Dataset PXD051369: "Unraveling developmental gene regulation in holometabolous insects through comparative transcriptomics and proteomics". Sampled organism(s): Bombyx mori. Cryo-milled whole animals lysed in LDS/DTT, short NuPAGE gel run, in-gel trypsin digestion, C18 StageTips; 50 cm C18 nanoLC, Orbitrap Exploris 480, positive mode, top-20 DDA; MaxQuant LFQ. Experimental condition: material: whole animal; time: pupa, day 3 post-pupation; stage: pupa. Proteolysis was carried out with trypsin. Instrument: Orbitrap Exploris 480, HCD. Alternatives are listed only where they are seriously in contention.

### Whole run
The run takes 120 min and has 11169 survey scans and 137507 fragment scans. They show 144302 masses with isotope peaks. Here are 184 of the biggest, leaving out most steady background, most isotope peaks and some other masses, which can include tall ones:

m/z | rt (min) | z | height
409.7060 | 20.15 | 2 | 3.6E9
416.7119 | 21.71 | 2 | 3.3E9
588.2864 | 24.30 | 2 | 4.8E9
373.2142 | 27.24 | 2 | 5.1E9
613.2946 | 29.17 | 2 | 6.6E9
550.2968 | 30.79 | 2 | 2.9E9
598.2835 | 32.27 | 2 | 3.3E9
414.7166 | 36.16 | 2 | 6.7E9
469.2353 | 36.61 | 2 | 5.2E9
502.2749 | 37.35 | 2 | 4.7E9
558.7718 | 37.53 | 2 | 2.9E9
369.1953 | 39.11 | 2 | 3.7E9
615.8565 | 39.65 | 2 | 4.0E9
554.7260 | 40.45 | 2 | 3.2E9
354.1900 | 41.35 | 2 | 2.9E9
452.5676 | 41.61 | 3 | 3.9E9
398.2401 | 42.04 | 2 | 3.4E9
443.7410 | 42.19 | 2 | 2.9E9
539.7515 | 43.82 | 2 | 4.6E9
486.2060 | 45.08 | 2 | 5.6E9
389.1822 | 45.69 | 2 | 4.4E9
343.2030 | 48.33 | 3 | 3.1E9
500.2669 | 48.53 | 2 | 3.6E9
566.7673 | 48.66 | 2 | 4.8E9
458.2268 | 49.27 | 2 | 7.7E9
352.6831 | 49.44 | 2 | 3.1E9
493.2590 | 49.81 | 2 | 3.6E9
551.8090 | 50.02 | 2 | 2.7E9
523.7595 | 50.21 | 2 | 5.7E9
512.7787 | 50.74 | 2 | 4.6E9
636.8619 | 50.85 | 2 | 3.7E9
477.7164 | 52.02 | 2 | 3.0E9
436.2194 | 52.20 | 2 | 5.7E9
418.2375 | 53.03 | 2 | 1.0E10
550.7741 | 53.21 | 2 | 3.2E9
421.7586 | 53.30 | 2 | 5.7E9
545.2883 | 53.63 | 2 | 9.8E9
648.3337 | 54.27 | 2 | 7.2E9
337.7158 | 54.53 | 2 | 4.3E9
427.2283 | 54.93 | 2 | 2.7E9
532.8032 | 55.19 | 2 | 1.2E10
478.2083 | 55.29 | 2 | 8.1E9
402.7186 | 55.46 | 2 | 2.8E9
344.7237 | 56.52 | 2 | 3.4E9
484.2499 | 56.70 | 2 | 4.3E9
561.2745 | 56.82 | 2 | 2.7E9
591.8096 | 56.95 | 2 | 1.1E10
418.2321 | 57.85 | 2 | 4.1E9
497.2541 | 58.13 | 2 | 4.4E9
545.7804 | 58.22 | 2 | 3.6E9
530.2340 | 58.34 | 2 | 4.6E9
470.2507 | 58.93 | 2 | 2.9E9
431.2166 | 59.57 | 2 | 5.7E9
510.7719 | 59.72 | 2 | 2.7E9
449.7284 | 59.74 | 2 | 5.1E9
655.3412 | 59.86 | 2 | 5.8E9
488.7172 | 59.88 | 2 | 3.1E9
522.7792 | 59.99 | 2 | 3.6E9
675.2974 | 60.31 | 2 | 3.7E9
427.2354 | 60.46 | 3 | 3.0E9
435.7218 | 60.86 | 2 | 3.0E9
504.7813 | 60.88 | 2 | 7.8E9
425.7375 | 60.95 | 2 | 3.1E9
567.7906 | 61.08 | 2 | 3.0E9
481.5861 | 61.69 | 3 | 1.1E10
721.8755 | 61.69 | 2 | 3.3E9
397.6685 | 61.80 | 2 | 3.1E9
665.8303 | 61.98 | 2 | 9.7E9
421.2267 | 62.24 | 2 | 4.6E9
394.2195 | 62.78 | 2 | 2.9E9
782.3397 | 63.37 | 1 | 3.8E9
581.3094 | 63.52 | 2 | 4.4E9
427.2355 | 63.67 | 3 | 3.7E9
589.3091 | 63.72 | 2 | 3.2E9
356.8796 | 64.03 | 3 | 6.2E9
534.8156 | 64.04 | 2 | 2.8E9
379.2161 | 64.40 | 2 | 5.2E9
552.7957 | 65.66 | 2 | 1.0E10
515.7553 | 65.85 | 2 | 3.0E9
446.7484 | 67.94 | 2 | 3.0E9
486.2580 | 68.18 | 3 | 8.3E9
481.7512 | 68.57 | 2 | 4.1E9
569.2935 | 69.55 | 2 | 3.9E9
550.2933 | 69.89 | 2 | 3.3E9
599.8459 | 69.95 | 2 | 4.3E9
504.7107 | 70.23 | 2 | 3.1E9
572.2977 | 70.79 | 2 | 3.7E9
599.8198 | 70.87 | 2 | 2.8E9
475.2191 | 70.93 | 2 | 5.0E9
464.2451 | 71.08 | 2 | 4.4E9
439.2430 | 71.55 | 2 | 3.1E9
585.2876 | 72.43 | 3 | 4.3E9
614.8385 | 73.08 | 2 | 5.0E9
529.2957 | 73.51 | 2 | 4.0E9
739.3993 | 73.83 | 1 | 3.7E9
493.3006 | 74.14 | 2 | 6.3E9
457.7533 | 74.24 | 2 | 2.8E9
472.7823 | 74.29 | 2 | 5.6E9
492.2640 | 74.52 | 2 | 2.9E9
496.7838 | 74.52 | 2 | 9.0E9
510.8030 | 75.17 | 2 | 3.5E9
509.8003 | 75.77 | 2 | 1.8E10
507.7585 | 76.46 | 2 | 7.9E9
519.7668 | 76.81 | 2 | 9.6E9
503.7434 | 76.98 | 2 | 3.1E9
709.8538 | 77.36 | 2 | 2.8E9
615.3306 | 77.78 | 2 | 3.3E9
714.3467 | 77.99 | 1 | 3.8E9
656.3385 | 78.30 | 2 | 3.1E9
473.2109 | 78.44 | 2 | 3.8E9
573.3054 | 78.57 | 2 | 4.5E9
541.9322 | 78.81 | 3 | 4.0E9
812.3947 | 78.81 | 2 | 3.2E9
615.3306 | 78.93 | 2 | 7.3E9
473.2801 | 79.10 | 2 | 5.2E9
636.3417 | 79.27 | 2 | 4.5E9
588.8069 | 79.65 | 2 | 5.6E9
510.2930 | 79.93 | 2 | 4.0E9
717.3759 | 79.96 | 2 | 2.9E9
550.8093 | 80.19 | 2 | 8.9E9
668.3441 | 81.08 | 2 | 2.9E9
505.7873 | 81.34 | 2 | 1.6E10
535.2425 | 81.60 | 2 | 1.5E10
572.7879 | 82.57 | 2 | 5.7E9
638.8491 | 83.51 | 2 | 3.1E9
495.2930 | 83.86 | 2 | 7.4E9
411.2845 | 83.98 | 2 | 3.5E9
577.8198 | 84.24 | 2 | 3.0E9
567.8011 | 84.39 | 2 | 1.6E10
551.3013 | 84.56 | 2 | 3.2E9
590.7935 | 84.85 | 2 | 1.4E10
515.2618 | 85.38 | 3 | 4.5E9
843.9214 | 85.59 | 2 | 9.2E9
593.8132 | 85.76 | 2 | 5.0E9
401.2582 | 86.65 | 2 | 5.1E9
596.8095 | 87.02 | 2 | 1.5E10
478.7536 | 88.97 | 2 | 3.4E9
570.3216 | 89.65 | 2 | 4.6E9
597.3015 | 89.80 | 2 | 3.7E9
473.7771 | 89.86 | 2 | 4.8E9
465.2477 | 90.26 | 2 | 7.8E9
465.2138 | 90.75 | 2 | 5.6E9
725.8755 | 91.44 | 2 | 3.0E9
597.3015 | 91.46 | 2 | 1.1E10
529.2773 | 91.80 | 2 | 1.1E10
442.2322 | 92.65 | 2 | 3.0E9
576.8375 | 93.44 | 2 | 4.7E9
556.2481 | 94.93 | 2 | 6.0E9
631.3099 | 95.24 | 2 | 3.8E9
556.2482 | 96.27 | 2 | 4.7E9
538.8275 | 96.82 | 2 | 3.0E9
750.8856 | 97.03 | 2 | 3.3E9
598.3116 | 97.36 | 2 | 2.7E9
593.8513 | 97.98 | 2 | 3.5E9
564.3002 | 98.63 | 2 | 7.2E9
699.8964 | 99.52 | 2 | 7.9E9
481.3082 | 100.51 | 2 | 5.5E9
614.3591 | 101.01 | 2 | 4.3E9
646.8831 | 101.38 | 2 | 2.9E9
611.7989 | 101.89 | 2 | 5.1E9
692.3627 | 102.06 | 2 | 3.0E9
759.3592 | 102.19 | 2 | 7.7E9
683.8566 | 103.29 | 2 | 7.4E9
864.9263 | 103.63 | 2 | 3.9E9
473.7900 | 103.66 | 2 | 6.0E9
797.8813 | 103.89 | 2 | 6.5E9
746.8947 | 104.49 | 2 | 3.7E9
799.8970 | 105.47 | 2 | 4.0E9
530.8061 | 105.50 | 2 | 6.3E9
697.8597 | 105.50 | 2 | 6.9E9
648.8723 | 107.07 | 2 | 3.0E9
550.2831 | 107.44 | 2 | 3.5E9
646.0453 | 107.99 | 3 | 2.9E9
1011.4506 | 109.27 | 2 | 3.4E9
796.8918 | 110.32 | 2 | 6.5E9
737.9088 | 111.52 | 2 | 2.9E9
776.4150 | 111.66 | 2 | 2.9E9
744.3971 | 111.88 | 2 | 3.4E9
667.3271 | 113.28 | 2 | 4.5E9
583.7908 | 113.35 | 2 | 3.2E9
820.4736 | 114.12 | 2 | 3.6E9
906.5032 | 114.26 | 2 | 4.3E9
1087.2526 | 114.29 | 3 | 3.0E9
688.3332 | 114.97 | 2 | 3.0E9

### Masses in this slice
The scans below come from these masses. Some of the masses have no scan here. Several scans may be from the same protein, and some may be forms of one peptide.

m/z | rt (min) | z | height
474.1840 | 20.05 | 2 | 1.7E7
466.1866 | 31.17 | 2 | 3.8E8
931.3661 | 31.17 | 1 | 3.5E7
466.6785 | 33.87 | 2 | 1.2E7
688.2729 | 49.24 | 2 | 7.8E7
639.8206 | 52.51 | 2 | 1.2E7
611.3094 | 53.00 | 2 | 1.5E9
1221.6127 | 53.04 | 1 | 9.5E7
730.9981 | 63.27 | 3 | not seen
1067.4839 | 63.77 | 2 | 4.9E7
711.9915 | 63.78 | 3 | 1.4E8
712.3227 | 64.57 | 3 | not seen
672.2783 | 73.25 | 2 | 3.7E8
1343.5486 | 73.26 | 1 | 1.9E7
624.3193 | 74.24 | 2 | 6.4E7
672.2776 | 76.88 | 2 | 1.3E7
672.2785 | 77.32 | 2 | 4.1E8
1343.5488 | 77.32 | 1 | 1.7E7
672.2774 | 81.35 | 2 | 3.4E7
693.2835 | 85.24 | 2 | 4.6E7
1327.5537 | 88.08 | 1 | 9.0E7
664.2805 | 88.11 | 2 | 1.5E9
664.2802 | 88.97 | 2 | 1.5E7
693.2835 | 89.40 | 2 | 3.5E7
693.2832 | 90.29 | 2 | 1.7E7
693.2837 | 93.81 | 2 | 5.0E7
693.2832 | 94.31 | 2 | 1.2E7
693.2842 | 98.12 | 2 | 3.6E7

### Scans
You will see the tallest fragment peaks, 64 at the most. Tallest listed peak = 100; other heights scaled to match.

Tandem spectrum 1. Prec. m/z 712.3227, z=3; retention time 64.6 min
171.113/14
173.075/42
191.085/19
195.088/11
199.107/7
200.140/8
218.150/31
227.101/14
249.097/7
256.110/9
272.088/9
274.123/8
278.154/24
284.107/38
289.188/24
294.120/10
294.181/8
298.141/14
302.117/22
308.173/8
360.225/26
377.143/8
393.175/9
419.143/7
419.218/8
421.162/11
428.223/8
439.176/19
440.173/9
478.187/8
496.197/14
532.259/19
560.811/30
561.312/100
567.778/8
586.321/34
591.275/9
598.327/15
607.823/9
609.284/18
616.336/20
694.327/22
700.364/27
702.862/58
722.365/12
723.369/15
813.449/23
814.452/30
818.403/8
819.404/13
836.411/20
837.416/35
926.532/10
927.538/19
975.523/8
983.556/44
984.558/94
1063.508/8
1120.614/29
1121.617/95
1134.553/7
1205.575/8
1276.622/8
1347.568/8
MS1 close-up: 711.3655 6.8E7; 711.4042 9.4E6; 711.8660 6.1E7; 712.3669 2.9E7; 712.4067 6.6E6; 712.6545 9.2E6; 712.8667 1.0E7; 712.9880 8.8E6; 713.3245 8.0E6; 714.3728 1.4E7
Peak annotations: none
Top candidate: none found

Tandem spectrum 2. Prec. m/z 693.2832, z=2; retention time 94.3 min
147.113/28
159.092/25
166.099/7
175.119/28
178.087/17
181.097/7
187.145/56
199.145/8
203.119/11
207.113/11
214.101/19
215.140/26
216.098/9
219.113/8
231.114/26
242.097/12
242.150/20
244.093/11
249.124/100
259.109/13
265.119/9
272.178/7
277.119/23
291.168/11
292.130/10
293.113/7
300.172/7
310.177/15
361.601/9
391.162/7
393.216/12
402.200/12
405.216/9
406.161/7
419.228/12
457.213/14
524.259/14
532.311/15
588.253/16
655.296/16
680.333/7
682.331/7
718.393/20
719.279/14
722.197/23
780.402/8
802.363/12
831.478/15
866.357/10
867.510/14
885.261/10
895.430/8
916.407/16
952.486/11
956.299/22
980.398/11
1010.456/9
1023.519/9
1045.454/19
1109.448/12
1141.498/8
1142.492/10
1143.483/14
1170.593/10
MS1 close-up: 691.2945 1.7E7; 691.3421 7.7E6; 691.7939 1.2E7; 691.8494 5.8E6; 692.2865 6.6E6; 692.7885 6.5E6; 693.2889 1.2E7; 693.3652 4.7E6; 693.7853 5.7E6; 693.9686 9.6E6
Peak annotations: 147.113 y1 | 249.124 a2 | 259.109 b2-H2O | 277.119 b2 | 310.177 y2 | 391.162 int. ENF | 393.216 y3-CH4SO | 406.161 b3 | 457.213 y3 | 524.259 y4-CH4SO | 588.253 y4 | 655.296 y5-CH4SO | 802.363 y6-CH4SO | 866.357 y6 | 916.407 y7-CH4SO | 980.398 y7 | 1045.454 y8-CH4SO | 1109.448 y8
Top candidate: [Acetyl]-AYENFMMM[Oxidation]YK (confidence 0.80); other (confidence 0.20)
Source protein: Arylphorin (100862800, G9I6Y1), if the peptide is right

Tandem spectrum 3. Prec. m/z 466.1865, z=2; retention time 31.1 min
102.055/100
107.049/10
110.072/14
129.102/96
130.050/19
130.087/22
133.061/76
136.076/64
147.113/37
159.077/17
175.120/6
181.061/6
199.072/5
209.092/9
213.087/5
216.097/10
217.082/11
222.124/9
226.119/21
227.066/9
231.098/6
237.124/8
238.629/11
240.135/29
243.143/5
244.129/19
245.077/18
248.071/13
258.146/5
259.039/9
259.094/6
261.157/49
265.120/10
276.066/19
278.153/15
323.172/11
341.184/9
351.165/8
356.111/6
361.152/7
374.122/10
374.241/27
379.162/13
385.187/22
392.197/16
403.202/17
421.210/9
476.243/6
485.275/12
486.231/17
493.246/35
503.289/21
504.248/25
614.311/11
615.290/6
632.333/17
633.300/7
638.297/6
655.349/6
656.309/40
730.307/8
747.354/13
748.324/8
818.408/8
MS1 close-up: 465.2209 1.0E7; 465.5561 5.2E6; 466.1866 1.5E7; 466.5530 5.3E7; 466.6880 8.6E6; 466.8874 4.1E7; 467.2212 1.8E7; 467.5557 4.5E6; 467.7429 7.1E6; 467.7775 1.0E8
Peak annotations: 129.102 y1-H2O | 130.087 y1-NH3 | 136.076 Imm-Y | 147.113 y1 | 248.071 a2 | 276.066 b2 | 278.153 y2 | 361.152 int. YTN-H2O | 379.162 int. YTN | 392.197 y3 | 493.246 y4 | 638.297 y5-H2O | 656.309 y5
Top candidate: DC[Carbamidomethyl]YTNMK (confidence 0.98)
Source protein: Arylphorin (100862800, G9I6Y1)

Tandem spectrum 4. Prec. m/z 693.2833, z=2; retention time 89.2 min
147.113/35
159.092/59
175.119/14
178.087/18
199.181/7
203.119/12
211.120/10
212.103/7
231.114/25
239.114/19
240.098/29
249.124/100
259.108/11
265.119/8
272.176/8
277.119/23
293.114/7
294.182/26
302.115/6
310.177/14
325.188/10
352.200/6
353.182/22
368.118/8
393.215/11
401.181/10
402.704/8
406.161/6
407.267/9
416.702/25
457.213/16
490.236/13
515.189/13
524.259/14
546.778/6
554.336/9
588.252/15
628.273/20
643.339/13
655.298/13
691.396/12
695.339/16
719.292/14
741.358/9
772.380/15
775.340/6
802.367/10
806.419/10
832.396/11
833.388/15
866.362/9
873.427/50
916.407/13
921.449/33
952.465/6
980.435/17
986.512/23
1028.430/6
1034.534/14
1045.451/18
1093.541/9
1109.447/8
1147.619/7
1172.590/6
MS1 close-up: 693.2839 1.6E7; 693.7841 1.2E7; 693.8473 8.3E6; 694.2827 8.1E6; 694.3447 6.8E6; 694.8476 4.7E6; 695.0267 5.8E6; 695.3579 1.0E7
Peak annotations: 147.113 y1 | 249.124 a2 | 259.108 b2-H2O | 277.119 b2 | 310.177 y2 | 393.215 y3-CH4SO | 406.161 b3 | 457.213 y3 | 588.252 y4 | 655.298 y5-CH4SO | 719.292 y5 | 802.367 y6-CH4SO | 866.362 y6 | 916.407 y7-CH4SO | 1045.451 y8-CH4SO | 1109.447 y8
Top candidate: [Acetyl]-AYENFMMM[Oxidation]YK (confidence 0.80); other (confidence 0.20)
Source protein: Arylphorin (100862800, G9I6Y1), if the peptide is right

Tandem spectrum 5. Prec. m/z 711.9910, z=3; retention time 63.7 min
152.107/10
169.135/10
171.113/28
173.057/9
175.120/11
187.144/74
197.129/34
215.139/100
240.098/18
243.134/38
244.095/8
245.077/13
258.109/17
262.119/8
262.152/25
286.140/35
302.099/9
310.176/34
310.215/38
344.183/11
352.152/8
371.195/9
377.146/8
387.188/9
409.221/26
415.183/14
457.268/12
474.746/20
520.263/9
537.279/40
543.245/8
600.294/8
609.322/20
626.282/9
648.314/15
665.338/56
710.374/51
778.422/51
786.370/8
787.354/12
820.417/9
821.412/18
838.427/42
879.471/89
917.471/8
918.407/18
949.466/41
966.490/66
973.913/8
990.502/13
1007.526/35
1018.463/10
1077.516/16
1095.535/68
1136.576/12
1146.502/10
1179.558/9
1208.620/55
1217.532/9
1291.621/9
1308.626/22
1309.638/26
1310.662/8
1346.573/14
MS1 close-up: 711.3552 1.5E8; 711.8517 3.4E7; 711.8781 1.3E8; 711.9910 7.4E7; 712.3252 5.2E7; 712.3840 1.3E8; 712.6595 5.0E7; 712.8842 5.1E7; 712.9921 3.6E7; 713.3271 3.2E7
Peak annotations: 171.113 b2 | 787.354 y13++ | 918.407 y15++ | 973.913 y16-NH3++ | 1146.502 y9 | 1217.532 y10 | 1346.573 y11
Top candidate: VAQDFNIEASKDC[Carbamidomethyl]YTNMK (confidence 0.90)
Source protein: Arylphorin (100862800, G9I6Y1)
Likely interfering peptide: LGDEQTLQQFSR/2 at m/z 711.36, with 175.120 y1 | 262.152 y2 | 286.140 b3 | 409.221 y3 | 415.183 b4 | 537.279 y4 | 543.245 b5 | 665.338 y5 | 778.422 y6 | 879.471 y7 | 1007.526 y8 | 1136.576 y9 | 1308.626 y11

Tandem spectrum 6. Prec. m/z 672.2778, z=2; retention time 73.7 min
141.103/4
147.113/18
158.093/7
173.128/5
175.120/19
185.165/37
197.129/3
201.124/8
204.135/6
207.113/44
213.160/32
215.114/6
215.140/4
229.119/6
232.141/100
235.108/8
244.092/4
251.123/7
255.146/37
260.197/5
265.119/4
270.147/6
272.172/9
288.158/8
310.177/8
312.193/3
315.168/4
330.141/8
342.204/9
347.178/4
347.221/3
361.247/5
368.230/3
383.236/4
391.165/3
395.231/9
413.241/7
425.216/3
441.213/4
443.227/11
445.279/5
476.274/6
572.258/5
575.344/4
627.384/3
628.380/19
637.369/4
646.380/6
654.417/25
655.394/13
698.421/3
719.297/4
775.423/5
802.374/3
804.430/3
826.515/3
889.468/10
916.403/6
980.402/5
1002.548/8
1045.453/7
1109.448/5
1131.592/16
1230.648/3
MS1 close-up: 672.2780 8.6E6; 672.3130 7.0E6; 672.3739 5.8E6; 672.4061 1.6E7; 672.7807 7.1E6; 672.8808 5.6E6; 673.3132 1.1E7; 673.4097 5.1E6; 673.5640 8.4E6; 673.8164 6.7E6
Peak annotations: 147.113 y1 | 207.113 a2 | 235.108 b2 | 310.177 y2 | 441.213 y3 | 572.258 y4 | 719.297 y5 | 916.403 y7-CH4SO | 980.402 y7 | 1045.453 y8-CH4SO | 1109.448 y8
Top candidate: AYENFM[Oxidation]MMYK (confidence 0.95)
Source protein: Arylphorin (100862800, G9I6Y1)

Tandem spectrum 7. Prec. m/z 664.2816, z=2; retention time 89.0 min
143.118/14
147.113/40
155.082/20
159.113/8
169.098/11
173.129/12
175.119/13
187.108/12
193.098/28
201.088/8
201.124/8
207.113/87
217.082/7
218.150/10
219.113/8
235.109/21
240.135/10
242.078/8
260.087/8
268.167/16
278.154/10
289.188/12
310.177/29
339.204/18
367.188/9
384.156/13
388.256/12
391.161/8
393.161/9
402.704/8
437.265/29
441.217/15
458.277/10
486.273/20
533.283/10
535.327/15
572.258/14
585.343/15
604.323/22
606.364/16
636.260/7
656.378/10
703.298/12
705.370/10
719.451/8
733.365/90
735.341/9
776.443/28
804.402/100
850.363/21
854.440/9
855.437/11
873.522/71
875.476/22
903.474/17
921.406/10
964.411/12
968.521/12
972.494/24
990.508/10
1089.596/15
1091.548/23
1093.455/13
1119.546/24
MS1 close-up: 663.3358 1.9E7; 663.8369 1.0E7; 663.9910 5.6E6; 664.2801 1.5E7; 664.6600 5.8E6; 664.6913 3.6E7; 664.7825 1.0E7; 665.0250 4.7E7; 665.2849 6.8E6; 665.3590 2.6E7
Compared with scan 6, this peptide measures about 15.99 Da lighter. Shared peaks include that scan's b2, y1, y2, y3 and y4. Shifted by that mass: that scan's y5 to 703.298, y7 to 964.411, y8 to 1093.455.
Peak annotations: 147.113 y1 | 207.113 a2 | 235.109 b2 | 310.177 y2 | 391.161 int. ENF | 393.161 int. NFM | 441.217 y3 | 572.258 y4 | 703.298 y5 | 850.363 y6 | 964.411 y7 | 1093.455 y8
Top candidate: AYENFMMMYK (confidence 0.99)
Source protein: Arylphorin (100862800, G9I6Y1)
Likely interfering peptide: RQTFAEAVSEPGLAFVAAK/3 at m/z 664.69, with 218.150 y2 | 289.188 y3 | 388.256 y4 | 533.283 b4 | 535.327 y5 | 604.323 b5 | 606.364 y6 | 719.451 y7 | 733.365 b6 | 804.402 b7 | 873.522 y9 | 903.474 b8 | 990.508 b9 | 1089.596 y11 | 1119.546 b10

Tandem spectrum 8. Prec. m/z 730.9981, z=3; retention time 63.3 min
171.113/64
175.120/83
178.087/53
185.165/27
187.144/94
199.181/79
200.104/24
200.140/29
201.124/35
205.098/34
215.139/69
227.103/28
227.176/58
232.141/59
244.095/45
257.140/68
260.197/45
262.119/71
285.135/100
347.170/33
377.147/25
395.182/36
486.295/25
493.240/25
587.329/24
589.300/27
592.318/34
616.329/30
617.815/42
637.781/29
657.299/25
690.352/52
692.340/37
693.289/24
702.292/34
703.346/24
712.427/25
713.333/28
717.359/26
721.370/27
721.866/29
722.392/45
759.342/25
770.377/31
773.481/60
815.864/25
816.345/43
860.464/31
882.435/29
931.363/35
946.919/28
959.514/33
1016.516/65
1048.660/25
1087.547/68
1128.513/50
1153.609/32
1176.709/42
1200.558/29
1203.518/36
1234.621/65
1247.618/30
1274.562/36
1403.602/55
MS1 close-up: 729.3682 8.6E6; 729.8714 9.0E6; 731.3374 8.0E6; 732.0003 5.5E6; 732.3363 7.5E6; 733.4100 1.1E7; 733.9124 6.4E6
Against scan 5, the neutral mass is about 57.02 Da heavier. Recurring here: that scan's b2. Shifted by that mass, divided by the ion's charge: that scan's y9 to 1203.518, y10 to 1274.562, y11 to 1403.602, y13++ to 815.864, y15++ to 946.919.
Peak annotations: 171.113 b2 | 493.240 y4 | 637.781 y10++ | 657.299 b6-H2O | 693.289 y11-H2O++ | 702.292 y11++ | 759.342 b13-H2O++ | 770.377 b7-H2O | 815.864 y13++ | 816.345 y6 | 931.363 y7 | 946.919 y15++ | 1203.518 y9 | 1274.562 y10 | 1403.602 y11
Top candidate: VAQDFNIEASK[Carbamidomethyl]DC[Carbamidomethyl]YTNMK (confidence 0.70); other (confidence 0.30)
Source protein: Arylphorin (100862800, G9I6Y1), if the peptide is right

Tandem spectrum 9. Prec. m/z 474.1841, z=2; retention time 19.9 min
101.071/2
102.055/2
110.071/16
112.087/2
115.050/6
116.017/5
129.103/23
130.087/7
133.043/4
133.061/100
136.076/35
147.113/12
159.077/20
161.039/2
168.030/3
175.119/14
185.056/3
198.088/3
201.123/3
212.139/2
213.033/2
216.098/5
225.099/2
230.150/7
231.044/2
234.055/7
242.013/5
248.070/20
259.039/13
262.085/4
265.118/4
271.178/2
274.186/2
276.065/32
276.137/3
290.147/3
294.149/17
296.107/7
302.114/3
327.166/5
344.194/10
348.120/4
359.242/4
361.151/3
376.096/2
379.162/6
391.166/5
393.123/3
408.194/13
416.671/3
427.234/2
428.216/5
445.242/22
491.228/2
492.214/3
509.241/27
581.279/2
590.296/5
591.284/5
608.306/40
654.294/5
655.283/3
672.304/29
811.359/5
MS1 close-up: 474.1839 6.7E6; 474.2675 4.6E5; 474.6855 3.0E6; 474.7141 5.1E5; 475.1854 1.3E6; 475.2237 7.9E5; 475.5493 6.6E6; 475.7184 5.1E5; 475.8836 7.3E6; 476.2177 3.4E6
Compared with scan 3, the neutral mass is about 16.00 Da heavier. Shared peaks include scan 3's b2 and y1. Moved by the same mass: that scan's y2 to 294.149, y3 to 408.194, y4 to 509.241, y5 to 672.304.
Peak annotations: 129.103 y1-H2O | 130.087 y1-NH3 | 133.043 Imm-C(cam) | 136.076 Imm-Y | 147.113 y1 | 230.150 y2-CH4SO | 248.070 a2 | 276.065 b2 | 276.137 y2-H2O | 294.149 y2 | 344.194 y3-CH4SO | 361.151 int. YTN-H2O | 379.162 int. YTN | 391.166 y3-NH3 | 408.194 y3 | 416.671 y6++ | 445.242 y4-CH4SO | 491.228 y4-H2O | 492.214 y4-NH3 | 509.241 y4 | 608.306 y5-CH4SO | 654.294 y5-H2O | 655.283 y5-NH3 | 672.304 y5
Top candidate: DC[Carbamidomethyl]YTNM[Oxidation]K (confidence 0.99)
Source protein: Arylphorin (100862800, G9I6Y1)

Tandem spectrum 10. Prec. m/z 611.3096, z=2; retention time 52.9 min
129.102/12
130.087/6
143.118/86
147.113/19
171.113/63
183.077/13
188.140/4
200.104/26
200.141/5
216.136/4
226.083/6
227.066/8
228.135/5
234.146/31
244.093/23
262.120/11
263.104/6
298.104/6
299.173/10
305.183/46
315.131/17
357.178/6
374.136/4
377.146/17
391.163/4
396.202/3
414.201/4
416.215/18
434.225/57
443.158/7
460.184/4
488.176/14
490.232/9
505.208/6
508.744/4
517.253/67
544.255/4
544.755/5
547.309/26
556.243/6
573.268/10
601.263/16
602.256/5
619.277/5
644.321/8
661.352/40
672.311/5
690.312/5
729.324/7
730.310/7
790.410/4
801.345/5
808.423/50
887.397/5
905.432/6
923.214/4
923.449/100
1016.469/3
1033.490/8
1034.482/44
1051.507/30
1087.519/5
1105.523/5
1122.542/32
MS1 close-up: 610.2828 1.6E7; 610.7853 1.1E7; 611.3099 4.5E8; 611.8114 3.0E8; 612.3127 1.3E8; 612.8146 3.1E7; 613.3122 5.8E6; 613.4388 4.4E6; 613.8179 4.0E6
Compared with scan 5, this peptide measures about 912.35 Da lighter. The peaks in common include scan 5's b2. Moved by the same mass: that scan's y10 to 305.183 (y3 here), y11 to 434.225 (y4 here).
Peak annotations: 129.102 y1-H2O | 130.087 y1-NH3 | 143.118 a2 | 147.113 y1 | 171.113 b2 | 200.104 int. AQ | 200.141 int. NI-CO | 216.136 y2-H2O | 228.135 int. NI | 234.146 y2 | 244.093 int. QD | 262.120 int. FN | 263.104 int. DF | 299.173 b3 | 305.183 y3 | 315.131 int. AQD | 357.178 int. NIE | 377.146 int. DFN | 391.163 int. QDF | 396.202 y7-NH3++ | 414.201 b4 | 416.215 y4-H2O | 434.225 y4 | 490.232 int. DFNI | 505.208 int. QDFN | 517.253 y9-H2O++ | 547.309 y5 | 644.321 y6-NH3 | 661.352 y6 | 790.410 y7-H2O | 808.423 y7 | 905.432 y8-H2O | 923.449 y8 | 1033.490 y9-H2O | 1034.482 y9-NH3 | 1051.507 y9 | 1105.523 y10-NH3 | 1122.542 y10
Top candidate: VAQDFNIEASK (confidence 0.99)
Source protein: Arylphorin (100862800, G9I6Y1)

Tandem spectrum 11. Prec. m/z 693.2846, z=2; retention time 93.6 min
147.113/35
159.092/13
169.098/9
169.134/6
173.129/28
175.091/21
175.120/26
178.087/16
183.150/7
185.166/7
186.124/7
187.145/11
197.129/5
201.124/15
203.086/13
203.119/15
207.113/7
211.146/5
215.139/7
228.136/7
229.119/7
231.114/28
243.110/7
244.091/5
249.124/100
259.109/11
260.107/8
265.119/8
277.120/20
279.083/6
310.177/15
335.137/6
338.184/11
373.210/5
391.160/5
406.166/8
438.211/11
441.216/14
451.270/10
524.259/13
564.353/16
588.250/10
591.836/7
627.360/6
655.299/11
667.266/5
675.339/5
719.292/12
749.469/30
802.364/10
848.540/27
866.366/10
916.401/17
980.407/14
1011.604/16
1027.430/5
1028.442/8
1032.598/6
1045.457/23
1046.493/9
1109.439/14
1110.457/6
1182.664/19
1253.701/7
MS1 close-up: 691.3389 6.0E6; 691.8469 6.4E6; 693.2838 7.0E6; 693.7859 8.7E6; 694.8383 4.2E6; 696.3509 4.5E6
Compared with scan 6, the neutral mass is about 42.01 Da heavier. Shared peaks include that scan's y1, y2, y3, y5, y7 and y8. Moved by the same mass: scan 6's b2 to 277.120.
Peak annotations: 147.113 y1 | 249.124 a2 | 259.109 b2-H2O | 277.120 b2 | 310.177 y2 | 391.160 int. ENF | 406.166 b3 | 441.216 y3 | 588.250 y4 | 655.299 y5-CH4SO | 667.266 b5 | 719.292 y5 | 802.364 y6-CH4SO | 866.366 y6 | 916.401 y7-CH4SO | 980.407 y7 | 1045.457 y8-CH4SO | 1109.439 y8
Top candidate: [Acetyl]-AYENFMM[Oxidation]MYK (confidence 0.75); other (confidence 0.25)
Source protein: Arylphorin (100862800, G9I6Y1), if the peptide is right

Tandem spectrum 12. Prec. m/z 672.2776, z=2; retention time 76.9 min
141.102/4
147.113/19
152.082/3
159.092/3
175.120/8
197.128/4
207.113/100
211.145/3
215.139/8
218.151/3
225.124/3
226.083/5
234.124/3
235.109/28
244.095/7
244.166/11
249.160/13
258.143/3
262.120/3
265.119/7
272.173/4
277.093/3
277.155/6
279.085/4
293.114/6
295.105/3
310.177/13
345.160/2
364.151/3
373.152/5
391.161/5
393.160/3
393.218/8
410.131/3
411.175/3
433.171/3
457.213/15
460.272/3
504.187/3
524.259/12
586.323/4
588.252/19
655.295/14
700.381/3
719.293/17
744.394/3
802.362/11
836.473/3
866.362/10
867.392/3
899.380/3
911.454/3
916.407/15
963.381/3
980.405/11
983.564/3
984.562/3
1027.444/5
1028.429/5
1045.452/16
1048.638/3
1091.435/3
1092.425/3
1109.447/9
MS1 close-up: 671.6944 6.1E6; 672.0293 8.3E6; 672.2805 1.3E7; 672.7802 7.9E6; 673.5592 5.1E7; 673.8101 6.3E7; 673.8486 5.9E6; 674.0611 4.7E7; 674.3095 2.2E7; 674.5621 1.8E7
Same precursor as scan 6, but 3 min later. A modification may sit on another residue here, which would move the fragments between the two sites. Shared peaks include scan 6's b2, y1, y2, y5, y7 and y8.
Peak annotations: 147.113 y1 | 207.113 a2 | 226.083 int. EN-H2O | 234.124 int. NF-CO | 235.109 b2 | 244.095 int. EN | 262.120 int. NF | 265.119 int. YE-CO | 279.085 int. MM[Oxidation] | 293.114 int. YE | 310.177 y2 | 364.151 b3 | 373.152 int. ENF-H2O | 391.161 int. ENF | 393.160 int. NFM | 457.213 y3 | 588.252 y4 | 655.295 y5-CH4SO | 719.293 y5 | 802.362 y6-CH4SO | 866.362 y6 | 916.407 y7-CH4SO | 963.381 y7-NH3 | 980.405 y7 | 1045.452 y8-CH4SO | 1091.435 y8-H2O | 1092.425 y8-NH3 | 1109.447 y8
Top candidate: AYENFMMM[Oxidation]YK (confidence 0.95)
Source protein: Arylphorin (100862800, G9I6Y1)

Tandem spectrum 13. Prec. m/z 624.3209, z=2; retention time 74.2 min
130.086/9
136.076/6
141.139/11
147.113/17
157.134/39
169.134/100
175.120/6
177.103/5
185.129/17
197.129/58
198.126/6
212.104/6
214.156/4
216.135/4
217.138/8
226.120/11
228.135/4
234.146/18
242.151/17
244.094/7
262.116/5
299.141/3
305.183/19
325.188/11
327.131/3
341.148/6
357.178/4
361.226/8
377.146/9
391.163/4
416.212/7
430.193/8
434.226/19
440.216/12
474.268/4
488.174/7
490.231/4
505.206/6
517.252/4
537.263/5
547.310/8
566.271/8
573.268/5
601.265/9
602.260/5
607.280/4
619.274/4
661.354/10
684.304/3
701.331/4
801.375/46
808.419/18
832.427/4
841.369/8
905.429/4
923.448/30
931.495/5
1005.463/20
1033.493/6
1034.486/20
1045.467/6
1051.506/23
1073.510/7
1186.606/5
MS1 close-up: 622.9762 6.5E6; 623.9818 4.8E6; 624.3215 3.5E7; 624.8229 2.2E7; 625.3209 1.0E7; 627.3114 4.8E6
Relative to scan 10, this peptide measures about 26.02 Da heavier. Shared peaks include scan 10's y2, y3, y4, y5, y6, y7, y8 and y9. Moved by the same mass: that scan's b2 to 197.129, b3 to 325.188, b4 to 440.216.
Peak annotations: 130.086 y1-NH3 | 147.113 y1 | 169.134 a2 | 197.129 b2 | 216.135 y2-H2O | 228.135 int. NI | 234.146 y2 | 244.094 int. QD | 305.183 y3 | 325.188 b3 | 357.178 int. NIE | 377.146 int. DFN | 391.163 int. QDF | 416.212 y4-H2O | 434.226 y4 | 440.216 b4 | 490.231 int. DFNI | 505.206 int. QDFN | 517.252 y9-H2O++ | 547.310 y5 | 661.354 y6 | 684.304 b6-NH3 | 701.331 b6 | 808.419 y7 | 923.448 y8 | 1033.493 y9-H2O | 1034.486 y9-NH3 | 1051.506 y9
Top candidate: [Delta:H(2)C(2)]-VAQDFNIEASK (confidence 0.75); other (confidence 0.25)
Source protein: Arylphorin (100862800, G9I6Y1), if the peptide is right

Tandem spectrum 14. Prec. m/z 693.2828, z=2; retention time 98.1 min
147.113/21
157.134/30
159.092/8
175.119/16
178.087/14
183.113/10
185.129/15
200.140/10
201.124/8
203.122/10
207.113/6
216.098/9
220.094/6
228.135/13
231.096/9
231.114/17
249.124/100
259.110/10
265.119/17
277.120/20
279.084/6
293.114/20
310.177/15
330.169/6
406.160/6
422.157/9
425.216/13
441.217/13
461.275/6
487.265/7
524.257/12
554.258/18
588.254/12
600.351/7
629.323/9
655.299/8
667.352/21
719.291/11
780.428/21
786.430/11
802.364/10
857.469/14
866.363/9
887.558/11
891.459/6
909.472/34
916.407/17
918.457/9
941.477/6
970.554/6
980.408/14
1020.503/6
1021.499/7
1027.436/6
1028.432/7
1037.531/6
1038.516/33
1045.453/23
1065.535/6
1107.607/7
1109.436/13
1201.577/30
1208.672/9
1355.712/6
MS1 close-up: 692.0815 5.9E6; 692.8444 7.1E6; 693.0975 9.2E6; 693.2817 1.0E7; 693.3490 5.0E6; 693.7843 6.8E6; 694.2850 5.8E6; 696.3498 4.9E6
Against scan 6, the neutral mass is about 42.01 Da heavier. Shared peaks include scan 6's y1, y2, y3, y5 and y7. Moved by the same mass: that scan's b2 to 277.120.
Peak annotations: 147.113 y1 | 249.124 a2 | 259.110 b2-H2O | 277.120 b2 | 310.177 y2 | 406.160 b3 | 441.217 y3 | 524.257 y4-CH4SO | 588.254 y4 | 655.299 y5-CH4SO | 719.291 y5 | 802.364 y6-CH4SO | 866.363 y6 | 916.407 y7-CH4SO | 980.408 y7 | 1045.453 y8-CH4SO
Top candidate: [Acetyl]-AYENFMM[Oxidation]MYK (confidence 0.75); [Acetyl]-AYENFMMM[Oxidation]YK (confidence 0.05); other (confidence 0.20)
The fragments leave the site open.
Source protein: Arylphorin (100862800, G9I6Y1), if the peptide is right

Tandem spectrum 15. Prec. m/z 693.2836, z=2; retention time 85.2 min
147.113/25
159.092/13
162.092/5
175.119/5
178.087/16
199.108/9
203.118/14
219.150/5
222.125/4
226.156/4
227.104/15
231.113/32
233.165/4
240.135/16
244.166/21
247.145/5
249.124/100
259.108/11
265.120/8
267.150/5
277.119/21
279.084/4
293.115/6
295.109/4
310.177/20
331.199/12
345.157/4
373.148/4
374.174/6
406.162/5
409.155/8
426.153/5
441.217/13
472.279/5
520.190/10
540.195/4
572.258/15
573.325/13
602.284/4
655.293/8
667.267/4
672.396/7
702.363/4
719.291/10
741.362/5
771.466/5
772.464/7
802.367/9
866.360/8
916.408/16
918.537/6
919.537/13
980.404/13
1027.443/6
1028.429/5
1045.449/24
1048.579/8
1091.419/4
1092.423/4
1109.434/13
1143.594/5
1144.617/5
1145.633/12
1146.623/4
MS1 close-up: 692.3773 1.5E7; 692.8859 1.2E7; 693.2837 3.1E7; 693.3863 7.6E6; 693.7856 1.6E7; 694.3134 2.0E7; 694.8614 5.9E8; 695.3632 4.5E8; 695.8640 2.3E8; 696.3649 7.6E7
Against scan 6, this peptide measures about 42.01 Da heavier. The peaks in common include that scan's y1, y2, y3, y4, y5 and y7. Shifted by that mass: that scan's b2 to 277.119.
Peak annotations: 147.113 y1 | 249.124 a2 | 259.108 b2-H2O | 277.119 b2 | 310.177 y2 | 406.162 b3 | 409.155 int. NFM[Oxidation] | 426.153 int. FM[Oxidation]M | 441.217 y3 | 540.195 int. NFM[Oxidation]M | 572.258 y4 | 655.293 y5-CH4SO | 667.267 b5 | 719.291 y5 | 802.367 y6-CH4SO | 866.360 y6 | 916.408 y7-CH4SO | 980.404 y7 | 1045.449 y8-CH4SO | 1092.423 y8-NH3
Top candidate: [Acetyl]-AYENFM[Oxidation]MMYK (confidence 0.80); other (confidence 0.20)
Source protein: Arylphorin (100862800, G9I6Y1), if the peptide is right

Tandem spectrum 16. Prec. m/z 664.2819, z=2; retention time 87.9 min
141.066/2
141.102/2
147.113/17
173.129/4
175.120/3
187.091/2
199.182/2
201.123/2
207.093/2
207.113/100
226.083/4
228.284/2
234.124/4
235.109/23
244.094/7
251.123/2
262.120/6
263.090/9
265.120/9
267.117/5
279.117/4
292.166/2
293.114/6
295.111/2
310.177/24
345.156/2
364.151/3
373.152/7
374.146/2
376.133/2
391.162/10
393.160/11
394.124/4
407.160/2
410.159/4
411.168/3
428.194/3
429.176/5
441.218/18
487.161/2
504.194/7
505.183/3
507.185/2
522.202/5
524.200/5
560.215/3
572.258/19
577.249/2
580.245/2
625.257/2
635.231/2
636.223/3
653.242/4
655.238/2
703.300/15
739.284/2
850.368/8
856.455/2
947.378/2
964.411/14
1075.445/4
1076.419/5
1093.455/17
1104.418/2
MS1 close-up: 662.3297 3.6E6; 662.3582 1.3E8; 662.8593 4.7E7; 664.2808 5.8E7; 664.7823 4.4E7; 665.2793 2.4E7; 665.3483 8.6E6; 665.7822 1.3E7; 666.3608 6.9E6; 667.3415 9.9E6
The same precursor as scan 7. Recurring here: that scan's y1, y2, y3, y4, y5, y6, y7 and y8.
Peak annotations: 147.113 y1 | 207.113 a2 | 226.083 int. EN-H2O | 234.124 int. NF-CO | 235.109 b2 | 244.094 int. EN | 251.123 int. FM-CO | 262.120 int. NF | 263.090 int. MM | 265.120 int. YE-CO | 267.117 int. MY-CO | 279.117 int. FM | 292.166 y2-H2O | 293.114 int. YE | 295.111 int. MY | 310.177 y2 | 364.151 b3 | 373.152 int. ENF-H2O | 391.162 int. ENF | 393.160 int. NFM | 407.160 int. YEN | 410.159 int. FMM | 441.218 y3 | 522.202 int. ENFM | 524.200 int. NFMM | 572.258 y4 | 625.257 b5 | 703.300 y5 | 739.284 b6-NH3 | 850.368 y6 | 947.378 y7-NH3 | 964.411 y7 | 1075.445 y8-H2O | 1076.419 y8-NH3 | 1093.455 y8
Top candidate: AYENFMMMYK (confidence 0.99)
Source protein: Arylphorin (100862800, G9I6Y1)

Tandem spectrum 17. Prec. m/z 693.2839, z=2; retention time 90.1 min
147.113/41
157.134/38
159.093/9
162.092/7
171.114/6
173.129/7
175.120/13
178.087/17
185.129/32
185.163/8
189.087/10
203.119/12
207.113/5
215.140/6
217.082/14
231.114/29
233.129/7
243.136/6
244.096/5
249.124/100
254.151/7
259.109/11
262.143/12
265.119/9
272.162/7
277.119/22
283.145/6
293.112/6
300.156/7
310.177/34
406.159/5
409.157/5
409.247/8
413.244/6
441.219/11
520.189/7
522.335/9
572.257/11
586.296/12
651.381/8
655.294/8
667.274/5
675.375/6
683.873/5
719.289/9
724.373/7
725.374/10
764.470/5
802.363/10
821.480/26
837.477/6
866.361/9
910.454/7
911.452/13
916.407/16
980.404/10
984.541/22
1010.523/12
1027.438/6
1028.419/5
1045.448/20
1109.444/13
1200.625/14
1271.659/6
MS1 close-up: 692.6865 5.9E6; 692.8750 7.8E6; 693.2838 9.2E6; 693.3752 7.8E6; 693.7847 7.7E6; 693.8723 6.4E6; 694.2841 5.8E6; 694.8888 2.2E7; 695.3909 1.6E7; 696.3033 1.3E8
Against scan 6, the neutral mass is about 42.01 Da heavier. Shared peaks include scan 6's y1, y2, y3, y4, y5, y7 and y8. Moved by the same mass: that scan's b2 to 277.119.
Peak annotations: 147.113 y1 | 249.124 a2 | 259.109 b2-H2O | 277.119 b2 | 310.177 y2 | 406.159 b3 | 409.157 int. NFM[Oxidation] | 441.219 y3 | 572.257 y4 | 655.294 y5-CH4SO | 667.274 b5 | 719.289 y5 | 802.363 y6-CH4SO | 866.361 y6 | 916.407 y7-CH4SO | 980.404 y7 | 1045.448 y8-CH4SO | 1109.444 y8
Top candidate: [Acetyl]-AYENFM[Oxidation]MMYK (confidence 0.80); other (confidence 0.20)
Source protein: Arylphorin (100862800, G9I6Y1), if the peptide is right

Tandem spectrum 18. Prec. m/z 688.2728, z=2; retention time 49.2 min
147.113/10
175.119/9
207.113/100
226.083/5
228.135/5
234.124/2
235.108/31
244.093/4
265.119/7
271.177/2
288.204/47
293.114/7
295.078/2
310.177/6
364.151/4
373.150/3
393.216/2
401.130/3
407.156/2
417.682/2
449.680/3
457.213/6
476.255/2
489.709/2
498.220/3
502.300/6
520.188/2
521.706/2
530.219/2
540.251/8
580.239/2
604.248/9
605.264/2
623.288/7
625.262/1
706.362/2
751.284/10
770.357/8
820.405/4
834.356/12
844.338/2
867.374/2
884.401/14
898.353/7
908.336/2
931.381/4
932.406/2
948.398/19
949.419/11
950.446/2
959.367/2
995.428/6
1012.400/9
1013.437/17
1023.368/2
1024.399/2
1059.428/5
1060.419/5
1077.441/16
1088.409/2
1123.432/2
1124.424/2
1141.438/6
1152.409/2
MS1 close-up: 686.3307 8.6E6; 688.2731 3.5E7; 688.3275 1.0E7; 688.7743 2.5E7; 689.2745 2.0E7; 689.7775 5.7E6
Peak annotations: 147.113 y1 | 207.113 a2 | 226.083 int. EN-H2O | 235.108 b2 | 244.093 int. EN | 265.119 int. YE-CO | 293.114 int. YE | 295.078 int. MM[Dioxidation] | 310.177 y2 | 364.151 b3 | 407.156 int. YEN | 417.682 y6-CH4SO++ | 449.680 y6++ | 604.248 y4 | 625.262 b5 | 751.284 y5 | 834.356 y6-CH4SO | 898.353 y6 | 948.398 y7-CH4SO | 1012.400 y7 | 1077.441 y8-CH4SO | 1123.432 y8-H2O | 1141.438 y8
Top candidate: AYENFM[Oxidation]MM[Dioxidation]YK (confidence 0.45); AYENFM[Oxidation]M[Dioxidation]MYK (confidence 0.30); AYENFMM[Dioxidation]M[Oxidation]YK (confidence 0.15)
The fragments leave the site open.
Source protein: Arylphorin (100862800, G9I6Y1)

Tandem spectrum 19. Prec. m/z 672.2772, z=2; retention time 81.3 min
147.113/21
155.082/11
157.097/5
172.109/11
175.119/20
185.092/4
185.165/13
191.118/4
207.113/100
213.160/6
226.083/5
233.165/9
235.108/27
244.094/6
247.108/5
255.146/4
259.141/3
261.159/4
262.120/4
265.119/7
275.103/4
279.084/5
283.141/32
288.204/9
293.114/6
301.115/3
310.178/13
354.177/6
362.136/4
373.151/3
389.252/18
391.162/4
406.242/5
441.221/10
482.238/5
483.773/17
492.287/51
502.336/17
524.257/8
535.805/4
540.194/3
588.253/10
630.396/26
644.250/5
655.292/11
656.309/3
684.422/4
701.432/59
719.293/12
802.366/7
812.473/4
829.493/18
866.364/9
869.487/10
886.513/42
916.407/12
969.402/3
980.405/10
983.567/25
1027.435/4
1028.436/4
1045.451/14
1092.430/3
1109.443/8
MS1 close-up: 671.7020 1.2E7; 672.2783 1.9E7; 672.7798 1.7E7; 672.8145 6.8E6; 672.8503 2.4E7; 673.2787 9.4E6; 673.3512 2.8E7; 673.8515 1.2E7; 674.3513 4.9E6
The same precursor as scan 12, but 4 min later. A modification may sit on another residue here, which would move the fragments between the two sites. Shared peaks include scan 12's b2, y1, y2, y4, y5, y6, y7 and y8.
Peak annotations: 147.113 y1 | 207.113 a2 | 235.108 b2 | 310.178 y2 | 373.151 int. ENF-H2O | 391.162 int. ENF | 441.221 y3 | 524.257 y4-CH4SO | 540.194 int. NFMM[Oxidation] | 588.253 y4 | 655.292 y5-CH4SO | 719.293 y5 | 802.366 y6-CH4SO | 866.364 y6 | 916.407 y7-CH4SO | 980.405 y7 | 1045.451 y8-CH4SO | 1092.430 y8-NH3 | 1109.443 y8
Top candidate: AYENFMM[Oxidation]MYK (confidence 0.90); AYENFMMM[Oxidation]YK (confidence 0.05)
The fragments leave the site open.
Source protein: Arylphorin (100862800, G9I6Y1)

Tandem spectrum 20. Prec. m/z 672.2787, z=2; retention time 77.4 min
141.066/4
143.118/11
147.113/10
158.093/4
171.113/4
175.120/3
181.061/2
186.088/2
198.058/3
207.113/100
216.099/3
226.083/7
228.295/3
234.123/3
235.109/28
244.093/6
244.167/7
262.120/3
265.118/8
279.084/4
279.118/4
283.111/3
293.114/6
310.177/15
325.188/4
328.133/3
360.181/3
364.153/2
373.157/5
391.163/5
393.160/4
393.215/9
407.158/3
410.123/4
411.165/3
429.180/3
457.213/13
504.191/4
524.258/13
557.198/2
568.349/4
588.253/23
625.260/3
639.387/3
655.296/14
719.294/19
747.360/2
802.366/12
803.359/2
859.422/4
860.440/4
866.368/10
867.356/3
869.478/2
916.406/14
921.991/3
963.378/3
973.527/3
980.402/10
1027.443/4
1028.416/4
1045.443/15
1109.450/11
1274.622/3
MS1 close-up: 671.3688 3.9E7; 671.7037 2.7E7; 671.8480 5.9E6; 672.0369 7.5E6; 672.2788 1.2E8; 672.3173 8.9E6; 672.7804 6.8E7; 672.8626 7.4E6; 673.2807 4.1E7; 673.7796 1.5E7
Same precursor as scan 6, but 4 min later. A modification may sit on another residue here, which would move the fragments between the two sites. Recurring here: that scan's b2, y1, y2, y5, y7 and y8.
Peak annotations: 147.113 y1 | 207.113 a2 | 216.099 int. EN-CO | 226.083 int. EN-H2O | 234.123 int. NF-CO | 235.109 b2 | 244.093 int. EN | 262.120 int. NF | 265.118 int. YE-CO | 279.084 int. MM[Oxidation] | 279.118 int. FM | 293.114 int. YE | 310.177 y2 | 364.153 b3 | 391.163 int. ENF | 393.160 int. NFM | 393.215 y3-CH4SO | 407.158 int. YEN | 410.123 int. MMM[Oxidation] | 457.213 y3 | 524.258 y4-CH4SO | 557.198 int. FMMM[Oxidation] | 588.253 y4 | 625.260 b5 | 655.296 y5-CH4SO | 719.294 y5 | 802.366 y6-CH4SO | 866.368 y6 | 916.406 y7-CH4SO | 963.378 y7-NH3 | 980.402 y7 | 1109.450 y8
Top candidate: AYENFMMM[Oxidation]YK (confidence 0.95)
Source protein: Arylphorin (100862800, G9I6Y1)

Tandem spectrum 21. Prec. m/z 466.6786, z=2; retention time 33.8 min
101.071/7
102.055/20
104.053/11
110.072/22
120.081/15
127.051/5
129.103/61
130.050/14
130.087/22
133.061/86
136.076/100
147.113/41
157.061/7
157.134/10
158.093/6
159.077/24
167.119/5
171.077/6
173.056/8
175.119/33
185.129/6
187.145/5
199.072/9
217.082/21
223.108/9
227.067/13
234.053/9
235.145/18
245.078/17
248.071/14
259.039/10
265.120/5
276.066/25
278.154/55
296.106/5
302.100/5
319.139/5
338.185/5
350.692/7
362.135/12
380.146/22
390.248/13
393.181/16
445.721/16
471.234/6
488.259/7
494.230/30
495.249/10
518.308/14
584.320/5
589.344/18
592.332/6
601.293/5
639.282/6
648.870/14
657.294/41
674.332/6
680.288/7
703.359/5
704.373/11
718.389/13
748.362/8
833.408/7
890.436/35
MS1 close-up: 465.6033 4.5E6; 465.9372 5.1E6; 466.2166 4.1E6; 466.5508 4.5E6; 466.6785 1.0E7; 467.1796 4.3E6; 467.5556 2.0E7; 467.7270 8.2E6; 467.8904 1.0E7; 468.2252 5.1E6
Relative to scan 3, this peptide measures about 0.98 Da heavier. The peaks in common include scan 3's b2, y1 and y2. Moved by the same mass: scan 3's y3 to 393.181, y4 to 494.230, y5 to 657.294.
Peak annotations: 104.053 Imm-M | 129.103 y1-H2O | 130.087 y1-NH3 | 136.076 Imm-Y | 147.113 y1 | 248.071 a2 | 276.066 b2 | 278.154 y2 | 362.135 int. YTN[Deamidated]-H2O | 380.146 int. YTN[Deamidated] | 393.181 y3 | 494.230 y4 | 639.282 y5-H2O | 657.294 y5
Top candidate: DC[Carbamidomethyl]YTN[Deamidated]MK (confidence 0.99)
Source protein: Arylphorin (100862800, G9I6Y1)

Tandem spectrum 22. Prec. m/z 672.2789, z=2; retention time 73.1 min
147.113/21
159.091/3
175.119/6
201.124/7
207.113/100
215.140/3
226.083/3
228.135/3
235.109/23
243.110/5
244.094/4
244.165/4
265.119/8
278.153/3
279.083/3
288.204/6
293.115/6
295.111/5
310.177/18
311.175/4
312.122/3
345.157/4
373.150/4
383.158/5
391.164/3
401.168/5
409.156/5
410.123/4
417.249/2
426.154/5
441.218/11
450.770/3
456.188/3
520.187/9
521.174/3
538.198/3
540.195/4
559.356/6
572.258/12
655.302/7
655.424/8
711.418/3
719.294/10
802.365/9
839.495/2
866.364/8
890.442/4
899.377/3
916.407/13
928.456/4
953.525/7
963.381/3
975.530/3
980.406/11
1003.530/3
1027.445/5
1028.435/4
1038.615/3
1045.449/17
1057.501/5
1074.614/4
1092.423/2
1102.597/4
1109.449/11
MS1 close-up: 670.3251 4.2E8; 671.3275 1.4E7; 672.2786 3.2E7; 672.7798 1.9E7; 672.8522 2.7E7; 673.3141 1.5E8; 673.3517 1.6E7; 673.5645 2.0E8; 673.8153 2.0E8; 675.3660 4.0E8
The same precursor as scan 20, but 4 min earlier. A modification may sit on another residue here, which would move the fragments between the two sites. The peaks in common include scan 20's b2, y1, y2, y5, y6, y7 and y8.
Peak annotations: 147.113 y1 | 207.113 a2 | 226.083 int. EN-H2O | 235.109 b2 | 244.094 int. EN | 265.119 int. YE-CO | 279.083 int. M[Oxidation]M | 293.115 int. YE | 295.111 int. FM[Oxidation] | 310.177 y2 | 373.150 int. ENF-H2O | 391.164 int. ENF | 409.156 int. NFM[Oxidation] | 410.123 int. M[Oxidation]MM | 426.154 int. FM[Oxidation]M | 441.218 y3 | 538.198 int. ENFM[Oxidation] | 540.195 int. NFM[Oxidation]M | 572.258 y4 | 719.294 y5 | 802.365 y6-CH4SO | 866.364 y6 | 916.407 y7-CH4SO | 963.381 y7-NH3 | 980.406 y7 | 1045.449 y8-CH4SO | 1092.423 y8-NH3 | 1109.449 y8
Top candidate: AYENFM[Oxidation]MMYK (confidence 0.98)
Source protein: Arylphorin (100862800, G9I6Y1)

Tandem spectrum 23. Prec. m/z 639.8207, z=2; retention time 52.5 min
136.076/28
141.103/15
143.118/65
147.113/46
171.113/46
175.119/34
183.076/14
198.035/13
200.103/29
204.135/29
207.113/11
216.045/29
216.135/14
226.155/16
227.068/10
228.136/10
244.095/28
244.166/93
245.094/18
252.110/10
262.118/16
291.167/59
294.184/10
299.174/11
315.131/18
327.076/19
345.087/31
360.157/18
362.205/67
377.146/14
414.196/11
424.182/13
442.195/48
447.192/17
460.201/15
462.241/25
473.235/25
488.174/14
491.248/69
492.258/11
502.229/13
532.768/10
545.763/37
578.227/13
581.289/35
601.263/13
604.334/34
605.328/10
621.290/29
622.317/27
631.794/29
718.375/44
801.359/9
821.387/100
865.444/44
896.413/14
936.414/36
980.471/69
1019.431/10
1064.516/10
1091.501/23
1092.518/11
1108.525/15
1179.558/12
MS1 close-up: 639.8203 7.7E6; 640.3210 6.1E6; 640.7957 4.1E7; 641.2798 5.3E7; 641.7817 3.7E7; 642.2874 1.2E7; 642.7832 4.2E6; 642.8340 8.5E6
Peak annotations: none
Top candidate: unassigned

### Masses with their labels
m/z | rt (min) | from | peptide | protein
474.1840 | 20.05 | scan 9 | DC[Carbamidomethyl]YTNM[Oxidation]K | Arylphorin (G9I6Y1)
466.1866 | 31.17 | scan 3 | DC[Carbamidomethyl]YTNMK | Arylphorin (G9I6Y1)
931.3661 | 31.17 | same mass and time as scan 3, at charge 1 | DC[Carbamidomethyl]YTNMK | Arylphorin (G9I6Y1)
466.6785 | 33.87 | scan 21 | DC[Carbamidomethyl]YTN[Deamidated]MK | Arylphorin (G9I6Y1)
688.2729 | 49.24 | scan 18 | AYENFM[Oxidation]MM[Dioxidation]YK (site uncertain) | Arylphorin (G9I6Y1)
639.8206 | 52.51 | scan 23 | unassigned | -
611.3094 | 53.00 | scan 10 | VAQDFNIEASK | Arylphorin (G9I6Y1)
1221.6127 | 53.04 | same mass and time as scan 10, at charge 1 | VAQDFNIEASK | Arylphorin (G9I6Y1)
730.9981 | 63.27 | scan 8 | VAQDFNIEASK[Carbamidomethyl]DC[Carbamidomethyl]YTNMK (uncertain) | Arylphorin (G9I6Y1), if the peptide is right
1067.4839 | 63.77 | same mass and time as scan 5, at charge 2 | VAQDFNIEASKDC[Carbamidomethyl]YTNMK | Arylphorin (G9I6Y1)
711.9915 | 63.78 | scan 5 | VAQDFNIEASKDC[Carbamidomethyl]YTNMK | Arylphorin (G9I6Y1)
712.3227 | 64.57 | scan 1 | unassigned | -
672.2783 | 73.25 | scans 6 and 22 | AYENFM[Oxidation]MMYK | Arylphorin (G9I6Y1)
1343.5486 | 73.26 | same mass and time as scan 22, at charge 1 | AYENFM[Oxidation]MMYK | Arylphorin (G9I6Y1)
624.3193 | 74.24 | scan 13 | [Delta:H(2)C(2)]-VAQDFNIEASK (uncertain) | Arylphorin (G9I6Y1), if the peptide is right
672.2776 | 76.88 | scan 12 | AYENFMMM[Oxidation]YK | Arylphorin (G9I6Y1)
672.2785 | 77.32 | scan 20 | AYENFMMM[Oxidation]YK | Arylphorin (G9I6Y1)
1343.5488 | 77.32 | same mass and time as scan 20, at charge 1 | AYENFMMM[Oxidation]YK | Arylphorin (G9I6Y1)
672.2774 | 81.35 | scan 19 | AYENFMM[Oxidation]MYK (site uncertain) | Arylphorin (G9I6Y1)
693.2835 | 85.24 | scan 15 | [Acetyl]-AYENFM[Oxidation]MMYK (uncertain) | Arylphorin (G9I6Y1), if the peptide is right
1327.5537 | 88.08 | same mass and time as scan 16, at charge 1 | AYENFMMMYK | Arylphorin (G9I6Y1)
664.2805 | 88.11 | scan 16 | AYENFMMMYK | Arylphorin (G9I6Y1)
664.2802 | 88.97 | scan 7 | AYENFMMMYK | Arylphorin (G9I6Y1)
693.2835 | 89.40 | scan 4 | [Acetyl]-AYENFMMM[Oxidation]YK (uncertain) | Arylphorin (G9I6Y1), if the peptide is right
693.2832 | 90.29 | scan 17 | [Acetyl]-AYENFM[Oxidation]MMYK (uncertain) | Arylphorin (G9I6Y1), if the peptide is right
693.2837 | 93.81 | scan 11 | [Acetyl]-AYENFMM[Oxidation]MYK (uncertain) | Arylphorin (G9I6Y1), if the peptide is right
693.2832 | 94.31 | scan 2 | [Acetyl]-AYENFMMM[Oxidation]YK (uncertain) | Arylphorin (G9I6Y1), if the peptide is right
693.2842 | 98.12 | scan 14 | [Acetyl]-AYENFMM[Oxidation]MYK (uncertain) | Arylphorin (G9I6Y1), if the peptide is right

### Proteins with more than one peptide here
- Scans 3, 5, 6, 7, 9, 10, 12, 16, 18, 19, 20, 21 and 22: 4 peptides of Arylphorin (100862800, G9I6Y1). These scans cover residues 57-84 of its 696 residues. Scans 2, 4, 8, 11, 13, 14, 15 and 17 may belong here too.